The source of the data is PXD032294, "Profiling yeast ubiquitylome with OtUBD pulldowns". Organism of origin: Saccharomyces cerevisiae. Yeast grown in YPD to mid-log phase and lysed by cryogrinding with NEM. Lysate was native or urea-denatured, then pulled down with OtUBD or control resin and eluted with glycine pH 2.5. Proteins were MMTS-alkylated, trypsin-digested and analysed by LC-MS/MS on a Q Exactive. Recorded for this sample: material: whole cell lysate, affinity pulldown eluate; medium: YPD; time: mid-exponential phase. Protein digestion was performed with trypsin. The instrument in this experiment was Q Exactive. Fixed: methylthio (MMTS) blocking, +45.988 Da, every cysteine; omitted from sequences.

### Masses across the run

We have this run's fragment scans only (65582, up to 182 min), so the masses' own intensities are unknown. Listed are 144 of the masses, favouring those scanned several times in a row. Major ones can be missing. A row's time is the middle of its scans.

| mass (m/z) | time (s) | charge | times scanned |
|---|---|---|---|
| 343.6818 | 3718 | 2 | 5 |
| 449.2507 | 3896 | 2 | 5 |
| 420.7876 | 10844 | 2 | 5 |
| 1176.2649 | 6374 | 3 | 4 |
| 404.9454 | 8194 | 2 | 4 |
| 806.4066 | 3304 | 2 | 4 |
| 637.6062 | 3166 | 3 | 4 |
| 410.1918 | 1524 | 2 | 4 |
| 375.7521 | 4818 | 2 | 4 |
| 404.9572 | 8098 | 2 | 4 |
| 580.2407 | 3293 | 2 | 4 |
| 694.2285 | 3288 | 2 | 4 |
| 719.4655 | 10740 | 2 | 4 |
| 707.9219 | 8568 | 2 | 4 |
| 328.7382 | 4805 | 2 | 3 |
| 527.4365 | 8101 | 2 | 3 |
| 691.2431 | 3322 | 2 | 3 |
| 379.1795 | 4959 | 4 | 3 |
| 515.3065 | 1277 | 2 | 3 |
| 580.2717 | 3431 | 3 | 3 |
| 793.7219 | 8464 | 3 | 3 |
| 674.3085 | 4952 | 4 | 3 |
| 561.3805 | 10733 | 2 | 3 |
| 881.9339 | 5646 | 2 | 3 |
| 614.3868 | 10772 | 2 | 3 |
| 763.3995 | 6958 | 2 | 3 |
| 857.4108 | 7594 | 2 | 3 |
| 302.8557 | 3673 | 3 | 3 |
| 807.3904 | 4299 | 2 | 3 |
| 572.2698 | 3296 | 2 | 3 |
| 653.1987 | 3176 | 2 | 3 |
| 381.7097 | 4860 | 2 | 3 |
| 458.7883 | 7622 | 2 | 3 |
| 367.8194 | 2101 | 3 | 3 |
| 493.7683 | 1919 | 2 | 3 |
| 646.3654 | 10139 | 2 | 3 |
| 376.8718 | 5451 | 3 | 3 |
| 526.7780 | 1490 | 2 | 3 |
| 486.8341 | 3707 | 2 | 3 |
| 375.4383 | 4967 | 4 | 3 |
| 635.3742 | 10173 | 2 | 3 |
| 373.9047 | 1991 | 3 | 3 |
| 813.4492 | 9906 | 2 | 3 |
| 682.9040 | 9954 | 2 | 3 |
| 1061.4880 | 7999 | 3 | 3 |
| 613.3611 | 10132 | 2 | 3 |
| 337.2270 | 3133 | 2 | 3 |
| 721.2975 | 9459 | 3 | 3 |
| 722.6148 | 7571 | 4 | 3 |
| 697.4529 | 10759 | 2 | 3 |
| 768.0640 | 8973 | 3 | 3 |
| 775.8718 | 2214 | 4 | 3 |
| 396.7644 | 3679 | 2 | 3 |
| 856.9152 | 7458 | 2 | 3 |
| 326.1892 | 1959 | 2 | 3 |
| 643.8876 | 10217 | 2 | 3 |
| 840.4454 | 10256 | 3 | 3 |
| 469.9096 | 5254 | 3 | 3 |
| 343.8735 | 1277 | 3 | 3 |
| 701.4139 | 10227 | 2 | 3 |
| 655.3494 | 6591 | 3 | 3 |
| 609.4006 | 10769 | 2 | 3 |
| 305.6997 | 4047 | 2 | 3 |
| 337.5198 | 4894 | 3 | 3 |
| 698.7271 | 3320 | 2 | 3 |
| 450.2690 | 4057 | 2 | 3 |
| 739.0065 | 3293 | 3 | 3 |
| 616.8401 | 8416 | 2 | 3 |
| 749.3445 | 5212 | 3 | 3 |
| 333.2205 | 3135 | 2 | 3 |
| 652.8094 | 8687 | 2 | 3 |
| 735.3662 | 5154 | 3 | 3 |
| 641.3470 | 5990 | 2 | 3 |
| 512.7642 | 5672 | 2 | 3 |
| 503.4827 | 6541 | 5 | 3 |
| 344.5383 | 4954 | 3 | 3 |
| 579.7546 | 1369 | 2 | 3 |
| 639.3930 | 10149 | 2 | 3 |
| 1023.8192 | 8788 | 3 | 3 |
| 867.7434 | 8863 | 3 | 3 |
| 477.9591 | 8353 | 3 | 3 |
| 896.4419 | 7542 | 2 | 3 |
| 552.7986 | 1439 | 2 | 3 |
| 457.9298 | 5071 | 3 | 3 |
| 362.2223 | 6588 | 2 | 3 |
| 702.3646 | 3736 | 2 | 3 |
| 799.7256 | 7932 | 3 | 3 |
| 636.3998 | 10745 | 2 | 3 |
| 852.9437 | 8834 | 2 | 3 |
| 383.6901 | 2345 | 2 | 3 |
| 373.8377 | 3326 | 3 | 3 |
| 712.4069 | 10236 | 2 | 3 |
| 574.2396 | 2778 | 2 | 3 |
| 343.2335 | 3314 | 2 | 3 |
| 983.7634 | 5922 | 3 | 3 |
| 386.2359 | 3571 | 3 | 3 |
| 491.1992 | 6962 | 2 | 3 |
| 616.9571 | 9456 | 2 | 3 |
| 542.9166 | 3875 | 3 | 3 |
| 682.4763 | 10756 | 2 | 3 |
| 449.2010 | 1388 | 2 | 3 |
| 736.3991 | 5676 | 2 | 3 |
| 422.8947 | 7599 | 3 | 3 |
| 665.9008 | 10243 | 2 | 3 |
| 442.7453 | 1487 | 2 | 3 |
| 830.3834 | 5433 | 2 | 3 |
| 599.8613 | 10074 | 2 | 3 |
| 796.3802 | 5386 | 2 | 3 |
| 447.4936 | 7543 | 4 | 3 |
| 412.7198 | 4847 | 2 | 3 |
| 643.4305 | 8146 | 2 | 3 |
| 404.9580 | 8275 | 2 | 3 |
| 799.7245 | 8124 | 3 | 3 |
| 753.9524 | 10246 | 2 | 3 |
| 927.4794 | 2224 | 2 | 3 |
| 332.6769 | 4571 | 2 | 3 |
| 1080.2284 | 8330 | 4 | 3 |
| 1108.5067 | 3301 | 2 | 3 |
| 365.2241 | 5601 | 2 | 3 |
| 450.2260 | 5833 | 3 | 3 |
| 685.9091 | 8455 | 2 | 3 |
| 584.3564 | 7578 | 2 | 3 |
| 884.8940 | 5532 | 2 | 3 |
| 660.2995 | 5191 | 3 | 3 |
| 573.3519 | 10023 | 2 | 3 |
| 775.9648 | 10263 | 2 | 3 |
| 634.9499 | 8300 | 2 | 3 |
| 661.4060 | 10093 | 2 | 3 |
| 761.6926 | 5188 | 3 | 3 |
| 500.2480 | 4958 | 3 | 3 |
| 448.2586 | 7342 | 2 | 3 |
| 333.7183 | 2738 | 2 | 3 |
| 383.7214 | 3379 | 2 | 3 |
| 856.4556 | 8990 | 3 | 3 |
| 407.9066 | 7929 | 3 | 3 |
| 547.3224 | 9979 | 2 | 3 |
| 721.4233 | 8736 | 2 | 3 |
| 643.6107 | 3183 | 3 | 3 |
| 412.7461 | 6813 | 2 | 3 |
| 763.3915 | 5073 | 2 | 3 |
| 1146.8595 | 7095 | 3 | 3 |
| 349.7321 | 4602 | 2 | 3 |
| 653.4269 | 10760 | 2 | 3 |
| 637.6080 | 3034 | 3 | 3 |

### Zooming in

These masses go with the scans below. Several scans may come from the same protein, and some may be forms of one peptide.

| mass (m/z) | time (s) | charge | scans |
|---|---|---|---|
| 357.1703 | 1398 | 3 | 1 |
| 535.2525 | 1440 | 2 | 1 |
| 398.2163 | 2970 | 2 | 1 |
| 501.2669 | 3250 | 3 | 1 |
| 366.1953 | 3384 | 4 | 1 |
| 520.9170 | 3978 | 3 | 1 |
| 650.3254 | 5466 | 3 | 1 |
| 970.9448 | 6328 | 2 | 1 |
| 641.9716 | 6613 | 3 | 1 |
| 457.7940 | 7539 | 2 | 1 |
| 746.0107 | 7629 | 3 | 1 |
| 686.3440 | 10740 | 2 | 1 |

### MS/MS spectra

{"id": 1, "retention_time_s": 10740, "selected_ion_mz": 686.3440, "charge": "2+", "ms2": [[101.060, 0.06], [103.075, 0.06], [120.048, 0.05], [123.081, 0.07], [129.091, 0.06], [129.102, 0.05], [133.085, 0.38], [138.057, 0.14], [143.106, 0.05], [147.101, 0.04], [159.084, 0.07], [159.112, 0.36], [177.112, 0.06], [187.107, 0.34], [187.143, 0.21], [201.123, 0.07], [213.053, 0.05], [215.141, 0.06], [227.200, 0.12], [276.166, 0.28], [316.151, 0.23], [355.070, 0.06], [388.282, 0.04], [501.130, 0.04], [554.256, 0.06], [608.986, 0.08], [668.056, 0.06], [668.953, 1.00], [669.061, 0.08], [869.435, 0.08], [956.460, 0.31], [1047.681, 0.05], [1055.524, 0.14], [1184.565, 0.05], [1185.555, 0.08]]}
Peak annotations: nothing assigned
What it could be: unknown

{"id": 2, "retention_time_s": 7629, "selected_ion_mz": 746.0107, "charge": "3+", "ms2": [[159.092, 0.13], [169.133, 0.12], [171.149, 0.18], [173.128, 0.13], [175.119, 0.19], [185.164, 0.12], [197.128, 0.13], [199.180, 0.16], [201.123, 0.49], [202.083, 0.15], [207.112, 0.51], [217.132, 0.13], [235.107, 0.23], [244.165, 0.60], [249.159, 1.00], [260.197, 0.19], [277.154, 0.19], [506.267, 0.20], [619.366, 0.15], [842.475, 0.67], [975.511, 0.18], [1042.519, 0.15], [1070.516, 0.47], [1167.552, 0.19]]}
Peak annotations: nothing assigned
What it could be: unidentified

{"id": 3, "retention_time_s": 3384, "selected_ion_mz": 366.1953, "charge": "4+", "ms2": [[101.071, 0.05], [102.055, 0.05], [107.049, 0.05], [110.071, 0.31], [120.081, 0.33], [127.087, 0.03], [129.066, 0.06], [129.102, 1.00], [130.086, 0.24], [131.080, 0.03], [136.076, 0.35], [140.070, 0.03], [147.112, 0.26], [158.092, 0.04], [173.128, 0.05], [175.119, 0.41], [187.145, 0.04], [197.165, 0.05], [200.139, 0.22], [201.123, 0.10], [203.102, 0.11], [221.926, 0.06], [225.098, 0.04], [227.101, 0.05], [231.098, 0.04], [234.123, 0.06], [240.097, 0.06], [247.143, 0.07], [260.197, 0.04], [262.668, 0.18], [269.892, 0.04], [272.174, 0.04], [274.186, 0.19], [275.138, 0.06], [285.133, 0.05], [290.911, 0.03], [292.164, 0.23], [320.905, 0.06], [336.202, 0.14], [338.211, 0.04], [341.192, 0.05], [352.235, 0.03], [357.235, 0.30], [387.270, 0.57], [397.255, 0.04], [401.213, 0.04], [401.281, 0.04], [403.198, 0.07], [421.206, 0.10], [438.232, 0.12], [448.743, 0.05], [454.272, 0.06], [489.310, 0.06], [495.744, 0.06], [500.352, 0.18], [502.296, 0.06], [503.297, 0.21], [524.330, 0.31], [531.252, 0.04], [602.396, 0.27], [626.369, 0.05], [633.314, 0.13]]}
Peak annotations:
y1: 175.119
y2: 274.186
y3: 387.270
y4: 524.330
y4^2+: 262.668
y5^2+: 336.202
b2: 292.164
b3: 421.206
b4^2+: 275.138
y1-17: 158.092
y7-17^2+: 448.743
b3-18: 403.198
b4-18: 531.252
int(FH): 285.133
Q immonium: 101.071
E immonium: 102.055
H immonium: 110.071
F immonium: 120.081
Y immonium: 136.076
What it could be: {"KYEQQNFHLVR": 0.99}
Protein: m7GpppX diphosphatase (DCS1, Q06151)

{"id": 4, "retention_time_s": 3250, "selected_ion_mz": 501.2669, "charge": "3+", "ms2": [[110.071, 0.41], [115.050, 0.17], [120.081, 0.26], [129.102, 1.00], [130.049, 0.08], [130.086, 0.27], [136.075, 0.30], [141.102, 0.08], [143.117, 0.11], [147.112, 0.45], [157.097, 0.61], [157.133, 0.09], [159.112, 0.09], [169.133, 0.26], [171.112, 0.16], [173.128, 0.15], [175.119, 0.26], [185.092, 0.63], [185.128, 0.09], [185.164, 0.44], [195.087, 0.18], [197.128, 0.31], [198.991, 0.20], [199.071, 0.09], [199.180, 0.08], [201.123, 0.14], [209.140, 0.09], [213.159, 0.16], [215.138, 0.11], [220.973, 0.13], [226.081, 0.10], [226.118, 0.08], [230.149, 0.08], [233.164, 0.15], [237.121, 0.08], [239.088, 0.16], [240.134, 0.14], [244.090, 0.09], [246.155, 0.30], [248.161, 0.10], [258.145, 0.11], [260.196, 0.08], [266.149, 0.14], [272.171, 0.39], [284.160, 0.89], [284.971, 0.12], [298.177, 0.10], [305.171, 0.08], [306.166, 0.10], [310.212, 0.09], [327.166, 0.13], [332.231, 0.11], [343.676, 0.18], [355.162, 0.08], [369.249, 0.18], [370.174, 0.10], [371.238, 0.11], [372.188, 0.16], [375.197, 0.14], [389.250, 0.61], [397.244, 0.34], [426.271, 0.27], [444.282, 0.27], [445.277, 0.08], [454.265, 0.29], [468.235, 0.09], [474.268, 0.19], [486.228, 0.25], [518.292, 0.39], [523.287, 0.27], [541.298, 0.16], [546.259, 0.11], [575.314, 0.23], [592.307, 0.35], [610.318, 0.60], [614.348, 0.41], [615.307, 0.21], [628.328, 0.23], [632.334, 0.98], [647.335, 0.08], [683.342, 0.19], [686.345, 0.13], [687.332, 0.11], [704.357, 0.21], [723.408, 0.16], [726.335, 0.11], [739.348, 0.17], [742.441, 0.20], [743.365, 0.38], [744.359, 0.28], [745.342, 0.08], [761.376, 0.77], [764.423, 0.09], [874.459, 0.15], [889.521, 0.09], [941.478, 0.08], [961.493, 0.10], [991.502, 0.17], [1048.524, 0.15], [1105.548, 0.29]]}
Peak annotations:
y1: 147.112
y2: 389.250
y3: 518.292
y4: 632.334
y5: 761.376
y6: 874.459
y7: 961.493
y8: 1048.524
y9: 1105.548
b2: 185.092
b3: 284.160
b4: 397.244
b5: 454.265
b6: 541.298
b7: 628.328
y1-18: 129.102
y1-17: 130.086
y2-18: 371.238
y4-17: 615.307
y5-18: 743.365
y5-18^2+: 372.188
b3-18: 266.149
b6-18: 523.287
b7-18: 610.318
b8-18: 723.408
a2: 157.097
a4: 369.249
a5: 426.271
int(IG-28): 143.117
int(PV-28): 169.133
int(IG): 171.112
int(SL-28): 173.128
int(VI-28): 185.164
int(PV): 197.128
int(SL): 201.123
int(VI): 213.159
int(EN-18): 226.081
int(IGS-18): 240.134
int(EN): 244.090
int(IGS): 258.145
int(PVI): 310.212
int(NEK(gg)): 486.228
What it could be: {"SPVIGSSLENEK(gg)K": 0.85, "other": 0.15}
Protein: Purine-cytosine permease FCY2 (FCY2, P17064)

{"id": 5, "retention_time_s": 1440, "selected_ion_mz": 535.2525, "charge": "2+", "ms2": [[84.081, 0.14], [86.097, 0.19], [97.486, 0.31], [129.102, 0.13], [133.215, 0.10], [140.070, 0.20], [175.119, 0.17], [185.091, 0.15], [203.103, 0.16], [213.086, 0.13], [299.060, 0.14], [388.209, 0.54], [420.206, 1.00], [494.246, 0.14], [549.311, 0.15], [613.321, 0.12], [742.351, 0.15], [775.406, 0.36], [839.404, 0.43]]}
Peak annotations:
y1: 175.119
y5: 742.351
y6: 839.404
y6^2+: 420.206
y4-64: 549.311
y6-64: 775.406
y6-64^2+: 388.209
b2-18: 213.086
a2: 203.103
K-17 immonium: 84.081
What it could be: {"ETPEM(ox)YKR": 0.99}
Protein: m7GpppX diphosphatase (DCS1, Q06151)

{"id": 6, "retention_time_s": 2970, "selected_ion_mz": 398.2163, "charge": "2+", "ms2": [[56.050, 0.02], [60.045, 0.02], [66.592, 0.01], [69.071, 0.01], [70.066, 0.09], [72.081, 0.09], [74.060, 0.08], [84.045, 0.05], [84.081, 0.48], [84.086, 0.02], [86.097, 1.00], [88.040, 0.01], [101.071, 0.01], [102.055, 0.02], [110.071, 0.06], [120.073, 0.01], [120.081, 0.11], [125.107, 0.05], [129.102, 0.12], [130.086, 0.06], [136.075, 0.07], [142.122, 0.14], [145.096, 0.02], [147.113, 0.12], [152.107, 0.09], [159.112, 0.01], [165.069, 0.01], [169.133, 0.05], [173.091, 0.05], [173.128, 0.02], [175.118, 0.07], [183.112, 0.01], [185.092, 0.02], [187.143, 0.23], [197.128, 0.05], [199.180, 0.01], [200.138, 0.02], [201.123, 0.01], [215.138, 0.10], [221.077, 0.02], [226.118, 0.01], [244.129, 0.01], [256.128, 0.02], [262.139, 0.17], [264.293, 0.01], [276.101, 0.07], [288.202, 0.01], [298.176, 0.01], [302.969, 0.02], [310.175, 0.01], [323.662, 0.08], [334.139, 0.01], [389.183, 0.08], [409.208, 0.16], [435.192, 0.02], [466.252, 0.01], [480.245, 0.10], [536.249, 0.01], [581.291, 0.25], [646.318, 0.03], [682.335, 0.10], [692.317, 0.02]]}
Peak annotations:
y1: 147.113
y2: 262.139
y3: 409.208
y4: 480.245
y5: 581.291
y6: 682.335
b2: 215.138
y1-18: 129.102
y1-17: 130.086
y2-18: 244.129
b2-18: 197.128
b3-18: 298.176
a2: 187.143
int(TA-28): 145.096
int(TA): 173.091
int(AFD): 334.139
T immonium: 74.060
K-17 immonium: 84.081
L/I immonium: 86.097
D immonium: 88.040
F immonium: 120.081
What it could be: {"LTTAFDK": 0.99}
Protein: Probable intramembrane protease YKL100C (YKL100C, P34248)

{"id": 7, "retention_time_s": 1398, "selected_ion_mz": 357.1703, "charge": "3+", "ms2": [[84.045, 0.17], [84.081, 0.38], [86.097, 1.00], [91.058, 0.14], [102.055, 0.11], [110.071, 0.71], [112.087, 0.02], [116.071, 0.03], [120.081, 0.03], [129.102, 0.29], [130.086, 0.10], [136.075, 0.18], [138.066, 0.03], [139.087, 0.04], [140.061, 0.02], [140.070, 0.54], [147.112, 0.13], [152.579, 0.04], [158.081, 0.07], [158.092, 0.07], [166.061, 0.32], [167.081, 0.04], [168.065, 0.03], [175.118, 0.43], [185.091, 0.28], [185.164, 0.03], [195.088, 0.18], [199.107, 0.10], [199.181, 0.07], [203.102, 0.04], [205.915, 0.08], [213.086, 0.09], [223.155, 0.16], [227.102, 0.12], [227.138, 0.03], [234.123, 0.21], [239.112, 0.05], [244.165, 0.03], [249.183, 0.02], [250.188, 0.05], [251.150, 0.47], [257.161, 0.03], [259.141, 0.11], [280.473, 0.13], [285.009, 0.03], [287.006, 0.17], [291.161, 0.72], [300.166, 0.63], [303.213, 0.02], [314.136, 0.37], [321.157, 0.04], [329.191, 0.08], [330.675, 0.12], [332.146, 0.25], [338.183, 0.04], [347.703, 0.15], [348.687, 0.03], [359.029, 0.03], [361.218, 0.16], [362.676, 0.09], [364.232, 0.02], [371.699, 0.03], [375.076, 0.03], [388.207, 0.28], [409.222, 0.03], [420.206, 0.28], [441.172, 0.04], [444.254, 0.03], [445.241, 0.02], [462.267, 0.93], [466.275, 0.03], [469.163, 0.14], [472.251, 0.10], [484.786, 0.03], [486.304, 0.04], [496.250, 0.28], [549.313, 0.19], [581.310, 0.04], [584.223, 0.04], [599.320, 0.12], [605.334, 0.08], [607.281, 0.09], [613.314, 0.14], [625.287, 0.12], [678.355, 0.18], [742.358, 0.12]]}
Same neutral mass as scan 5, in a different charge state. Recurring here: scan 5's y1, y5 and y6^2+.
Peak annotations:
y1: 175.118
y2: 303.213
y3: 466.275
y4: 613.314
y5: 742.358
y6^2+: 420.206
y6^3+: 280.473
y1-17: 158.092
y4-64: 549.313
y5-64: 678.355
y5-18^2+: 362.676
y6-64^2+: 388.207
b2-18: 213.086
a1: 102.055
a2: 203.102
E-18 immonium: 84.045
K-17 immonium: 84.081
R-17 immonium: 112.087
Y immonium: 136.075
What it could be: {"ETPEM(ox)YKR": 0.90}
Protein: m7GpppX diphosphatase (DCS1, Q06151)

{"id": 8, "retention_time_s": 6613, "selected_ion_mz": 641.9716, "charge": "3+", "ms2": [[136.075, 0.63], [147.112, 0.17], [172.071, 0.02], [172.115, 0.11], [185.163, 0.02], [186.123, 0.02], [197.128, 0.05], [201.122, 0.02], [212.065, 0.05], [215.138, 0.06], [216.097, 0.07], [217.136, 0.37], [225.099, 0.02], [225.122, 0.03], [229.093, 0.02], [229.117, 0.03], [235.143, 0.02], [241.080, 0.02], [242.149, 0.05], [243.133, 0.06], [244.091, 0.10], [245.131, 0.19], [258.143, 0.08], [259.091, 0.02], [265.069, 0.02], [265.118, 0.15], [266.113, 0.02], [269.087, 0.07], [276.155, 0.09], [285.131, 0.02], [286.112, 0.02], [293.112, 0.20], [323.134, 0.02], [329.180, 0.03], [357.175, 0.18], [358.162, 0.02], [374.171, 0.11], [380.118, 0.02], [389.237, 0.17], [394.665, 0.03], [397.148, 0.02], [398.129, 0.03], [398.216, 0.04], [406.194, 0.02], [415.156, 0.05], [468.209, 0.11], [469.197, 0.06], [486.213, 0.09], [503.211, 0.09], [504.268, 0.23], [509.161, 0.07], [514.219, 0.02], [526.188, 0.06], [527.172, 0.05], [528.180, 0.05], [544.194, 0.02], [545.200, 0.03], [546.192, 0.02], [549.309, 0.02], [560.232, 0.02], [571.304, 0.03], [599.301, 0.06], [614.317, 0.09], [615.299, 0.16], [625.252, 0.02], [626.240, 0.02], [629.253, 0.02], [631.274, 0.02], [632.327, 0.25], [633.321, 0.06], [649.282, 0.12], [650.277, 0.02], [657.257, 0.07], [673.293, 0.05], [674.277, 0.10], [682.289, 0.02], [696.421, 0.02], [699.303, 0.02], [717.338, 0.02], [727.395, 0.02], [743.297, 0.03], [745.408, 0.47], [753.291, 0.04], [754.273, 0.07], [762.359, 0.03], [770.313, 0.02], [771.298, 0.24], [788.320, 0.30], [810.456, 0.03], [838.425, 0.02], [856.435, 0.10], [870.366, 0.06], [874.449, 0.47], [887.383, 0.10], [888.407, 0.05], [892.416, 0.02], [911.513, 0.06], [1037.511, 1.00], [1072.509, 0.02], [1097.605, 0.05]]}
Peak annotations:
y1: 147.112
y2: 276.155
y3: 389.237
y4: 504.268
y5: 632.327
y6: 745.408
y7: 874.449
y8: 1037.511
b2: 245.131
b3: 374.171
b4: 503.211
b5: 560.232
b6: 674.277
b7: 788.320
b8: 887.383
y2-18: 258.143
y5-18: 614.317
y5-17: 615.299
y6-18: 727.395
y7-18: 856.435
y15-17^2+: 888.407
b6-17: 657.257
b7-18: 770.313
b7-17: 771.298
b8-17: 870.366
a2: 217.136
int(GN): 172.071
int(DL-28): 201.122
int(LE-28): 215.138
int(QD-28): 216.097
int(LE-18): 225.122
int(NN): 229.093
int(DL): 229.117
int(EE-18): 241.080
int(IQ): 242.149
int(LE): 243.133
int(QD): 244.091
int(EE): 259.091
int(YE-28): 265.118
int(GNN): 286.112
int(YE): 293.112
int(IQD): 357.175
int(DLE): 358.162
int(YEI): 406.194
int(EGNN): 415.156
int(EIQD): 486.213
Y immonium: 136.075
What it could be: {"MLEEGNNVYEIQDLEK": 0.99}
Protein: Purine-cytosine permease FCY2 (FCY2, P17064)

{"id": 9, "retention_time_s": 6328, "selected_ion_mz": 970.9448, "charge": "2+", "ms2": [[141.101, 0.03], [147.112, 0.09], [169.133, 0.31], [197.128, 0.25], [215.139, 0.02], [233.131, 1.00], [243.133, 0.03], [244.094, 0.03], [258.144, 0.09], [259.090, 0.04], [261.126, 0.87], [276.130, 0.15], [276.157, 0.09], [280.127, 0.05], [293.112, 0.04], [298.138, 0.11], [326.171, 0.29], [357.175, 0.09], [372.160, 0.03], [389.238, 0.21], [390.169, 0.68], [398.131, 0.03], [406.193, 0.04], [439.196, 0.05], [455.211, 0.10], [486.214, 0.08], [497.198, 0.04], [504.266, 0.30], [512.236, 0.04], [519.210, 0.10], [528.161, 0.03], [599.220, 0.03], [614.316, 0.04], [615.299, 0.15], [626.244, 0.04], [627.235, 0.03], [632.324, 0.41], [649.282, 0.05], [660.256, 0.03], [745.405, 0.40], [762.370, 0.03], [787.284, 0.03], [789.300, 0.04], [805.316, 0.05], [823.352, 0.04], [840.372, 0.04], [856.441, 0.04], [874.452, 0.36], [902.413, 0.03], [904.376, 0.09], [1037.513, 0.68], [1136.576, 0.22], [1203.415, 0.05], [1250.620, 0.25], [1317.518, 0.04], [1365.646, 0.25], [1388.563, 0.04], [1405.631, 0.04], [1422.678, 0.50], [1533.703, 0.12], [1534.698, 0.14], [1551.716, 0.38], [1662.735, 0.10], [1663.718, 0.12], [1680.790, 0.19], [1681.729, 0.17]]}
Against scan 8, the neutral mass is about 16.98 Da heavier. The peaks in common include scan 8's y1, y2, y3, y4, y5, y6, y7 and y8. Shifted by that mass: scan 8's b7 to 805.316, b8 to 904.376.
Peak annotations:
y1: 147.112
y2: 276.157
y3: 389.238
y4: 504.266
y5: 632.324
y6: 745.405
y7: 874.452
y8: 1037.513
y9: 1136.576
y10: 1250.620
y11: 1365.646
y12: 1422.678
y13: 1551.716
y14: 1680.790
b2: 261.126
b3: 390.169
b4: 519.210
b7: 805.316
b8: 904.376
y2-18: 258.144
y5-18: 614.316
y5-17: 615.299
y7-18: 856.441
y12-17: 1405.631
y13-18: 1533.703
y13-17: 1534.698
y14-18: 1662.735
y14-17: 1663.718
b2-64: 197.128
b3-64: 326.171
b3-18: 372.160
b4-64: 455.211
b5-64: 512.236
b7-18: 787.284
b8-64: 840.372
a2: 233.131
int(LE-28): 215.139
int(LE): 243.133
int(QD): 244.094
int(EE): 259.090
int(YE): 293.112
int(IQD): 357.175
What it could be: {"M(ox)LEEGN(deam)NVYEIQDLEK": 0.95, "M(ox)LEEGNN(deam)VYEIQDLEK": 0.05}
Protein: Purine-cytosine permease FCY2 (FCY2, P17064)

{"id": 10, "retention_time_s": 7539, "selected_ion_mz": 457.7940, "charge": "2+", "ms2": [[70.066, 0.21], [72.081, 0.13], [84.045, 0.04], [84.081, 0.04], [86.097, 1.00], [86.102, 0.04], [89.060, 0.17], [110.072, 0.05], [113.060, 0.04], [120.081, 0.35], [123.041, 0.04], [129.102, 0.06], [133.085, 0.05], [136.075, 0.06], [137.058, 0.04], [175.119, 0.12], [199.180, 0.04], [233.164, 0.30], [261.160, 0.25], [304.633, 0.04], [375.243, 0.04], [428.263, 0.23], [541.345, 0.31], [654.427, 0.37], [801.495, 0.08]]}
Peak annotations:
y2: 261.160
y7: 801.495
b4: 428.263
b5: 541.345
b6: 654.427
y1-18: 129.102
K-17 immonium: 84.081
L/I immonium: 86.097
What it could be: {"LGRTLINK": 0.90}
Protein: Exonuclease V, mitochondrial (EXO5, A6ZLA6)

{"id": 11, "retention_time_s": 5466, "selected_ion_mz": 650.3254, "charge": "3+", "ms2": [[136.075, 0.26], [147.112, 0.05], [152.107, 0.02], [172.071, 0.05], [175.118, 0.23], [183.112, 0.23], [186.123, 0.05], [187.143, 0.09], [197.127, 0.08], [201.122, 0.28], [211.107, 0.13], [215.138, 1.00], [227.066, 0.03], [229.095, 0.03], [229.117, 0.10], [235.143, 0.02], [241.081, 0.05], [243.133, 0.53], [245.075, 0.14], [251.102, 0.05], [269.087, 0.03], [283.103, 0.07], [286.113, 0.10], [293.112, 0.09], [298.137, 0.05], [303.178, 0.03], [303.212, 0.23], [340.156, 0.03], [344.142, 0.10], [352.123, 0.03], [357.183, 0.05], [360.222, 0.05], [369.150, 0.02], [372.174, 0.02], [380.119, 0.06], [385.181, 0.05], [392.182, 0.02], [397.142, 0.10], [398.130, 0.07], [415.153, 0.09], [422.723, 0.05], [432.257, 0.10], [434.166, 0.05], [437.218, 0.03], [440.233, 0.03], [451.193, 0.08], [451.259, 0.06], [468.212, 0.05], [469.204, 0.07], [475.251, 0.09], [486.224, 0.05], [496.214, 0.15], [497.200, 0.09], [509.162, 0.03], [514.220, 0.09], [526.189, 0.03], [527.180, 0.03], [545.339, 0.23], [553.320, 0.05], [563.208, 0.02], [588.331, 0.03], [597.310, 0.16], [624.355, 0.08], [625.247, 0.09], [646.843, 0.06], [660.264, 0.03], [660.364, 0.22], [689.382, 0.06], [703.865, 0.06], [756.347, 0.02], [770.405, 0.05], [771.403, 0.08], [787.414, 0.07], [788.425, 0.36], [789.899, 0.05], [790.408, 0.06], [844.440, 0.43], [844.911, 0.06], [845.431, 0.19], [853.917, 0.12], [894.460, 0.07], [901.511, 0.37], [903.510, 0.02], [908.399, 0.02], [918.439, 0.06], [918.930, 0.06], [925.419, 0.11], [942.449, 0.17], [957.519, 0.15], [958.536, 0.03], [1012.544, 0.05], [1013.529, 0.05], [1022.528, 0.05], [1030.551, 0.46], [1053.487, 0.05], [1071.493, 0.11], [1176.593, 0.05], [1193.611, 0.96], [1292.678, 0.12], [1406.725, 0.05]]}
Peak annotations:
y1: 175.118
y2: 303.212
y3: 432.257
y4: 545.339
y5: 660.364
y6: 788.425
y7: 901.511
y7^2+: 451.259
y8: 1030.551
y9: 1193.611
y9^2+: 597.310
y10: 1292.678
y10^2+: 646.843
y11: 1406.725
y11^2+: 703.865
y14^2+: 853.917
y15^2+: 918.439
b2: 243.133
b3: 372.174
b7: 756.347
y6-18: 770.405
y6-17: 771.403
y8-18: 1012.544
y8-17: 1013.529
y9-17: 1176.593
y14-18^2+: 844.911
a2: 215.138
int(GN): 172.071
int(DL-28): 201.122
int(DL): 229.117
int(GNN): 286.113
int(YE): 293.112
int(GNNV): 385.181
int(VYE): 392.182
int(EGNN): 415.153
Y immonium: 136.075
What it could be: {"LEEGNNVYEIQDLEKR": 0.99}
Protein: Purine-cytosine permease FCY2 (FCY2, P17064)

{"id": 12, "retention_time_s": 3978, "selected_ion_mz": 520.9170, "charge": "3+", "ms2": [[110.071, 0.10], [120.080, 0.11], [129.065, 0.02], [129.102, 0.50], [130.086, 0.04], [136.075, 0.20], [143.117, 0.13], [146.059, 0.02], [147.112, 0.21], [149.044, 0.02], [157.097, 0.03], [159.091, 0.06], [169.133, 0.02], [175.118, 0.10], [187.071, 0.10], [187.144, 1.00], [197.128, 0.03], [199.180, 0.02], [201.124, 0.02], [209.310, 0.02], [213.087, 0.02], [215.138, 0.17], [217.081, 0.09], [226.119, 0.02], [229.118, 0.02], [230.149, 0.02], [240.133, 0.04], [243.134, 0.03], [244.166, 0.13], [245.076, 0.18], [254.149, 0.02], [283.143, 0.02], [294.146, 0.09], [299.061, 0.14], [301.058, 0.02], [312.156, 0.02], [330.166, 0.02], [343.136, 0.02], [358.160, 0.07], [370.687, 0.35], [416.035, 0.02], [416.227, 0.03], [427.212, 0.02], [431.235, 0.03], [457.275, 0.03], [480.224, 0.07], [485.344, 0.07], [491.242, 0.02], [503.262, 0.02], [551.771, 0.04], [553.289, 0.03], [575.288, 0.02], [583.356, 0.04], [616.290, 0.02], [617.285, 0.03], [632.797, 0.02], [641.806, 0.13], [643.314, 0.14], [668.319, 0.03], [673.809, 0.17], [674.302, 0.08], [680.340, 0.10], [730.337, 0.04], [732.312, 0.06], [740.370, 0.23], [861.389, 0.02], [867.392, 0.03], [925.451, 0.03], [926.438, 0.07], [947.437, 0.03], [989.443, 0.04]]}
Peak annotations:
y1: 147.112
y2: 294.146
y3: 480.224
y4: 617.285
y5: 732.312
y7: 989.443
y8^2+: 551.771
y9^2+: 616.290
y10^2+: 673.809
y11^2+: 730.337
b2: 215.138
b3: 330.166
y1-18: 129.102
y1-17: 130.086
y2-64: 230.149
y3-64: 416.227
y4-64: 553.289
y7-64: 925.451
y10-64^2+: 641.806
b2-18: 197.128
b3-18: 312.156
b8-18: 926.438
a2: 187.144
int(LDE): 358.160
H immonium: 110.071
W immonium: 159.091
What it could be: {"TLDEIEKDHWM(ox)K": 0.99}
Protein: Probable intramembrane protease YKL100C (YKL100C, P34248)

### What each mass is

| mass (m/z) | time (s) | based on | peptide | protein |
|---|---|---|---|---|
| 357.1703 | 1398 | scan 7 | ETPEM(ox)YKR | DCS1 |
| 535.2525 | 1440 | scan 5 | ETPEM(ox)YKR | DCS1 |
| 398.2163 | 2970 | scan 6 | LTTAFDK | YKL100C |
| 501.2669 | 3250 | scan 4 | SPVIGSSLENEK(gg)K | FCY2 |
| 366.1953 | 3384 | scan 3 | KYEQQNFHLVR | DCS1 |
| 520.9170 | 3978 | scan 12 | TLDEIEKDHWM(ox)K | YKL100C |
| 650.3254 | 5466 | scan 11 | LEEGNNVYEIQDLEKR | FCY2 |
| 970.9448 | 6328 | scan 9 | M(ox)LEEGN(deam)NVYEIQDLEK (site uncertain) | FCY2 |
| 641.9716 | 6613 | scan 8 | MLEEGNNVYEIQDLEK | FCY2 |
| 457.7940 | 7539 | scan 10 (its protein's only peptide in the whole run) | LGRTLINK | EXO5 (rests on one peptide) |
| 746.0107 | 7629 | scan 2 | unknown | - |
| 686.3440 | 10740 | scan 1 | unknown | - |

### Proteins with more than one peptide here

- Scans 3, 5 and 7: 2 peptides of m7GpppX diphosphatase (DCS1, Q06151). These scans cover residues 126-144 of its 350 residues.
- Scans 4, 8, 9 and 11: 3 peptides of Purine-cytosine permease FCY2 (FCY2, P17064). These scans cover residues 1-30 of its 533 residues.
- Scans 6 and 12: 2 peptides of Probable intramembrane protease YKL100C (YKL100C, P34248). These scans cover residues 54-60 and 269-280 of its 587 residues.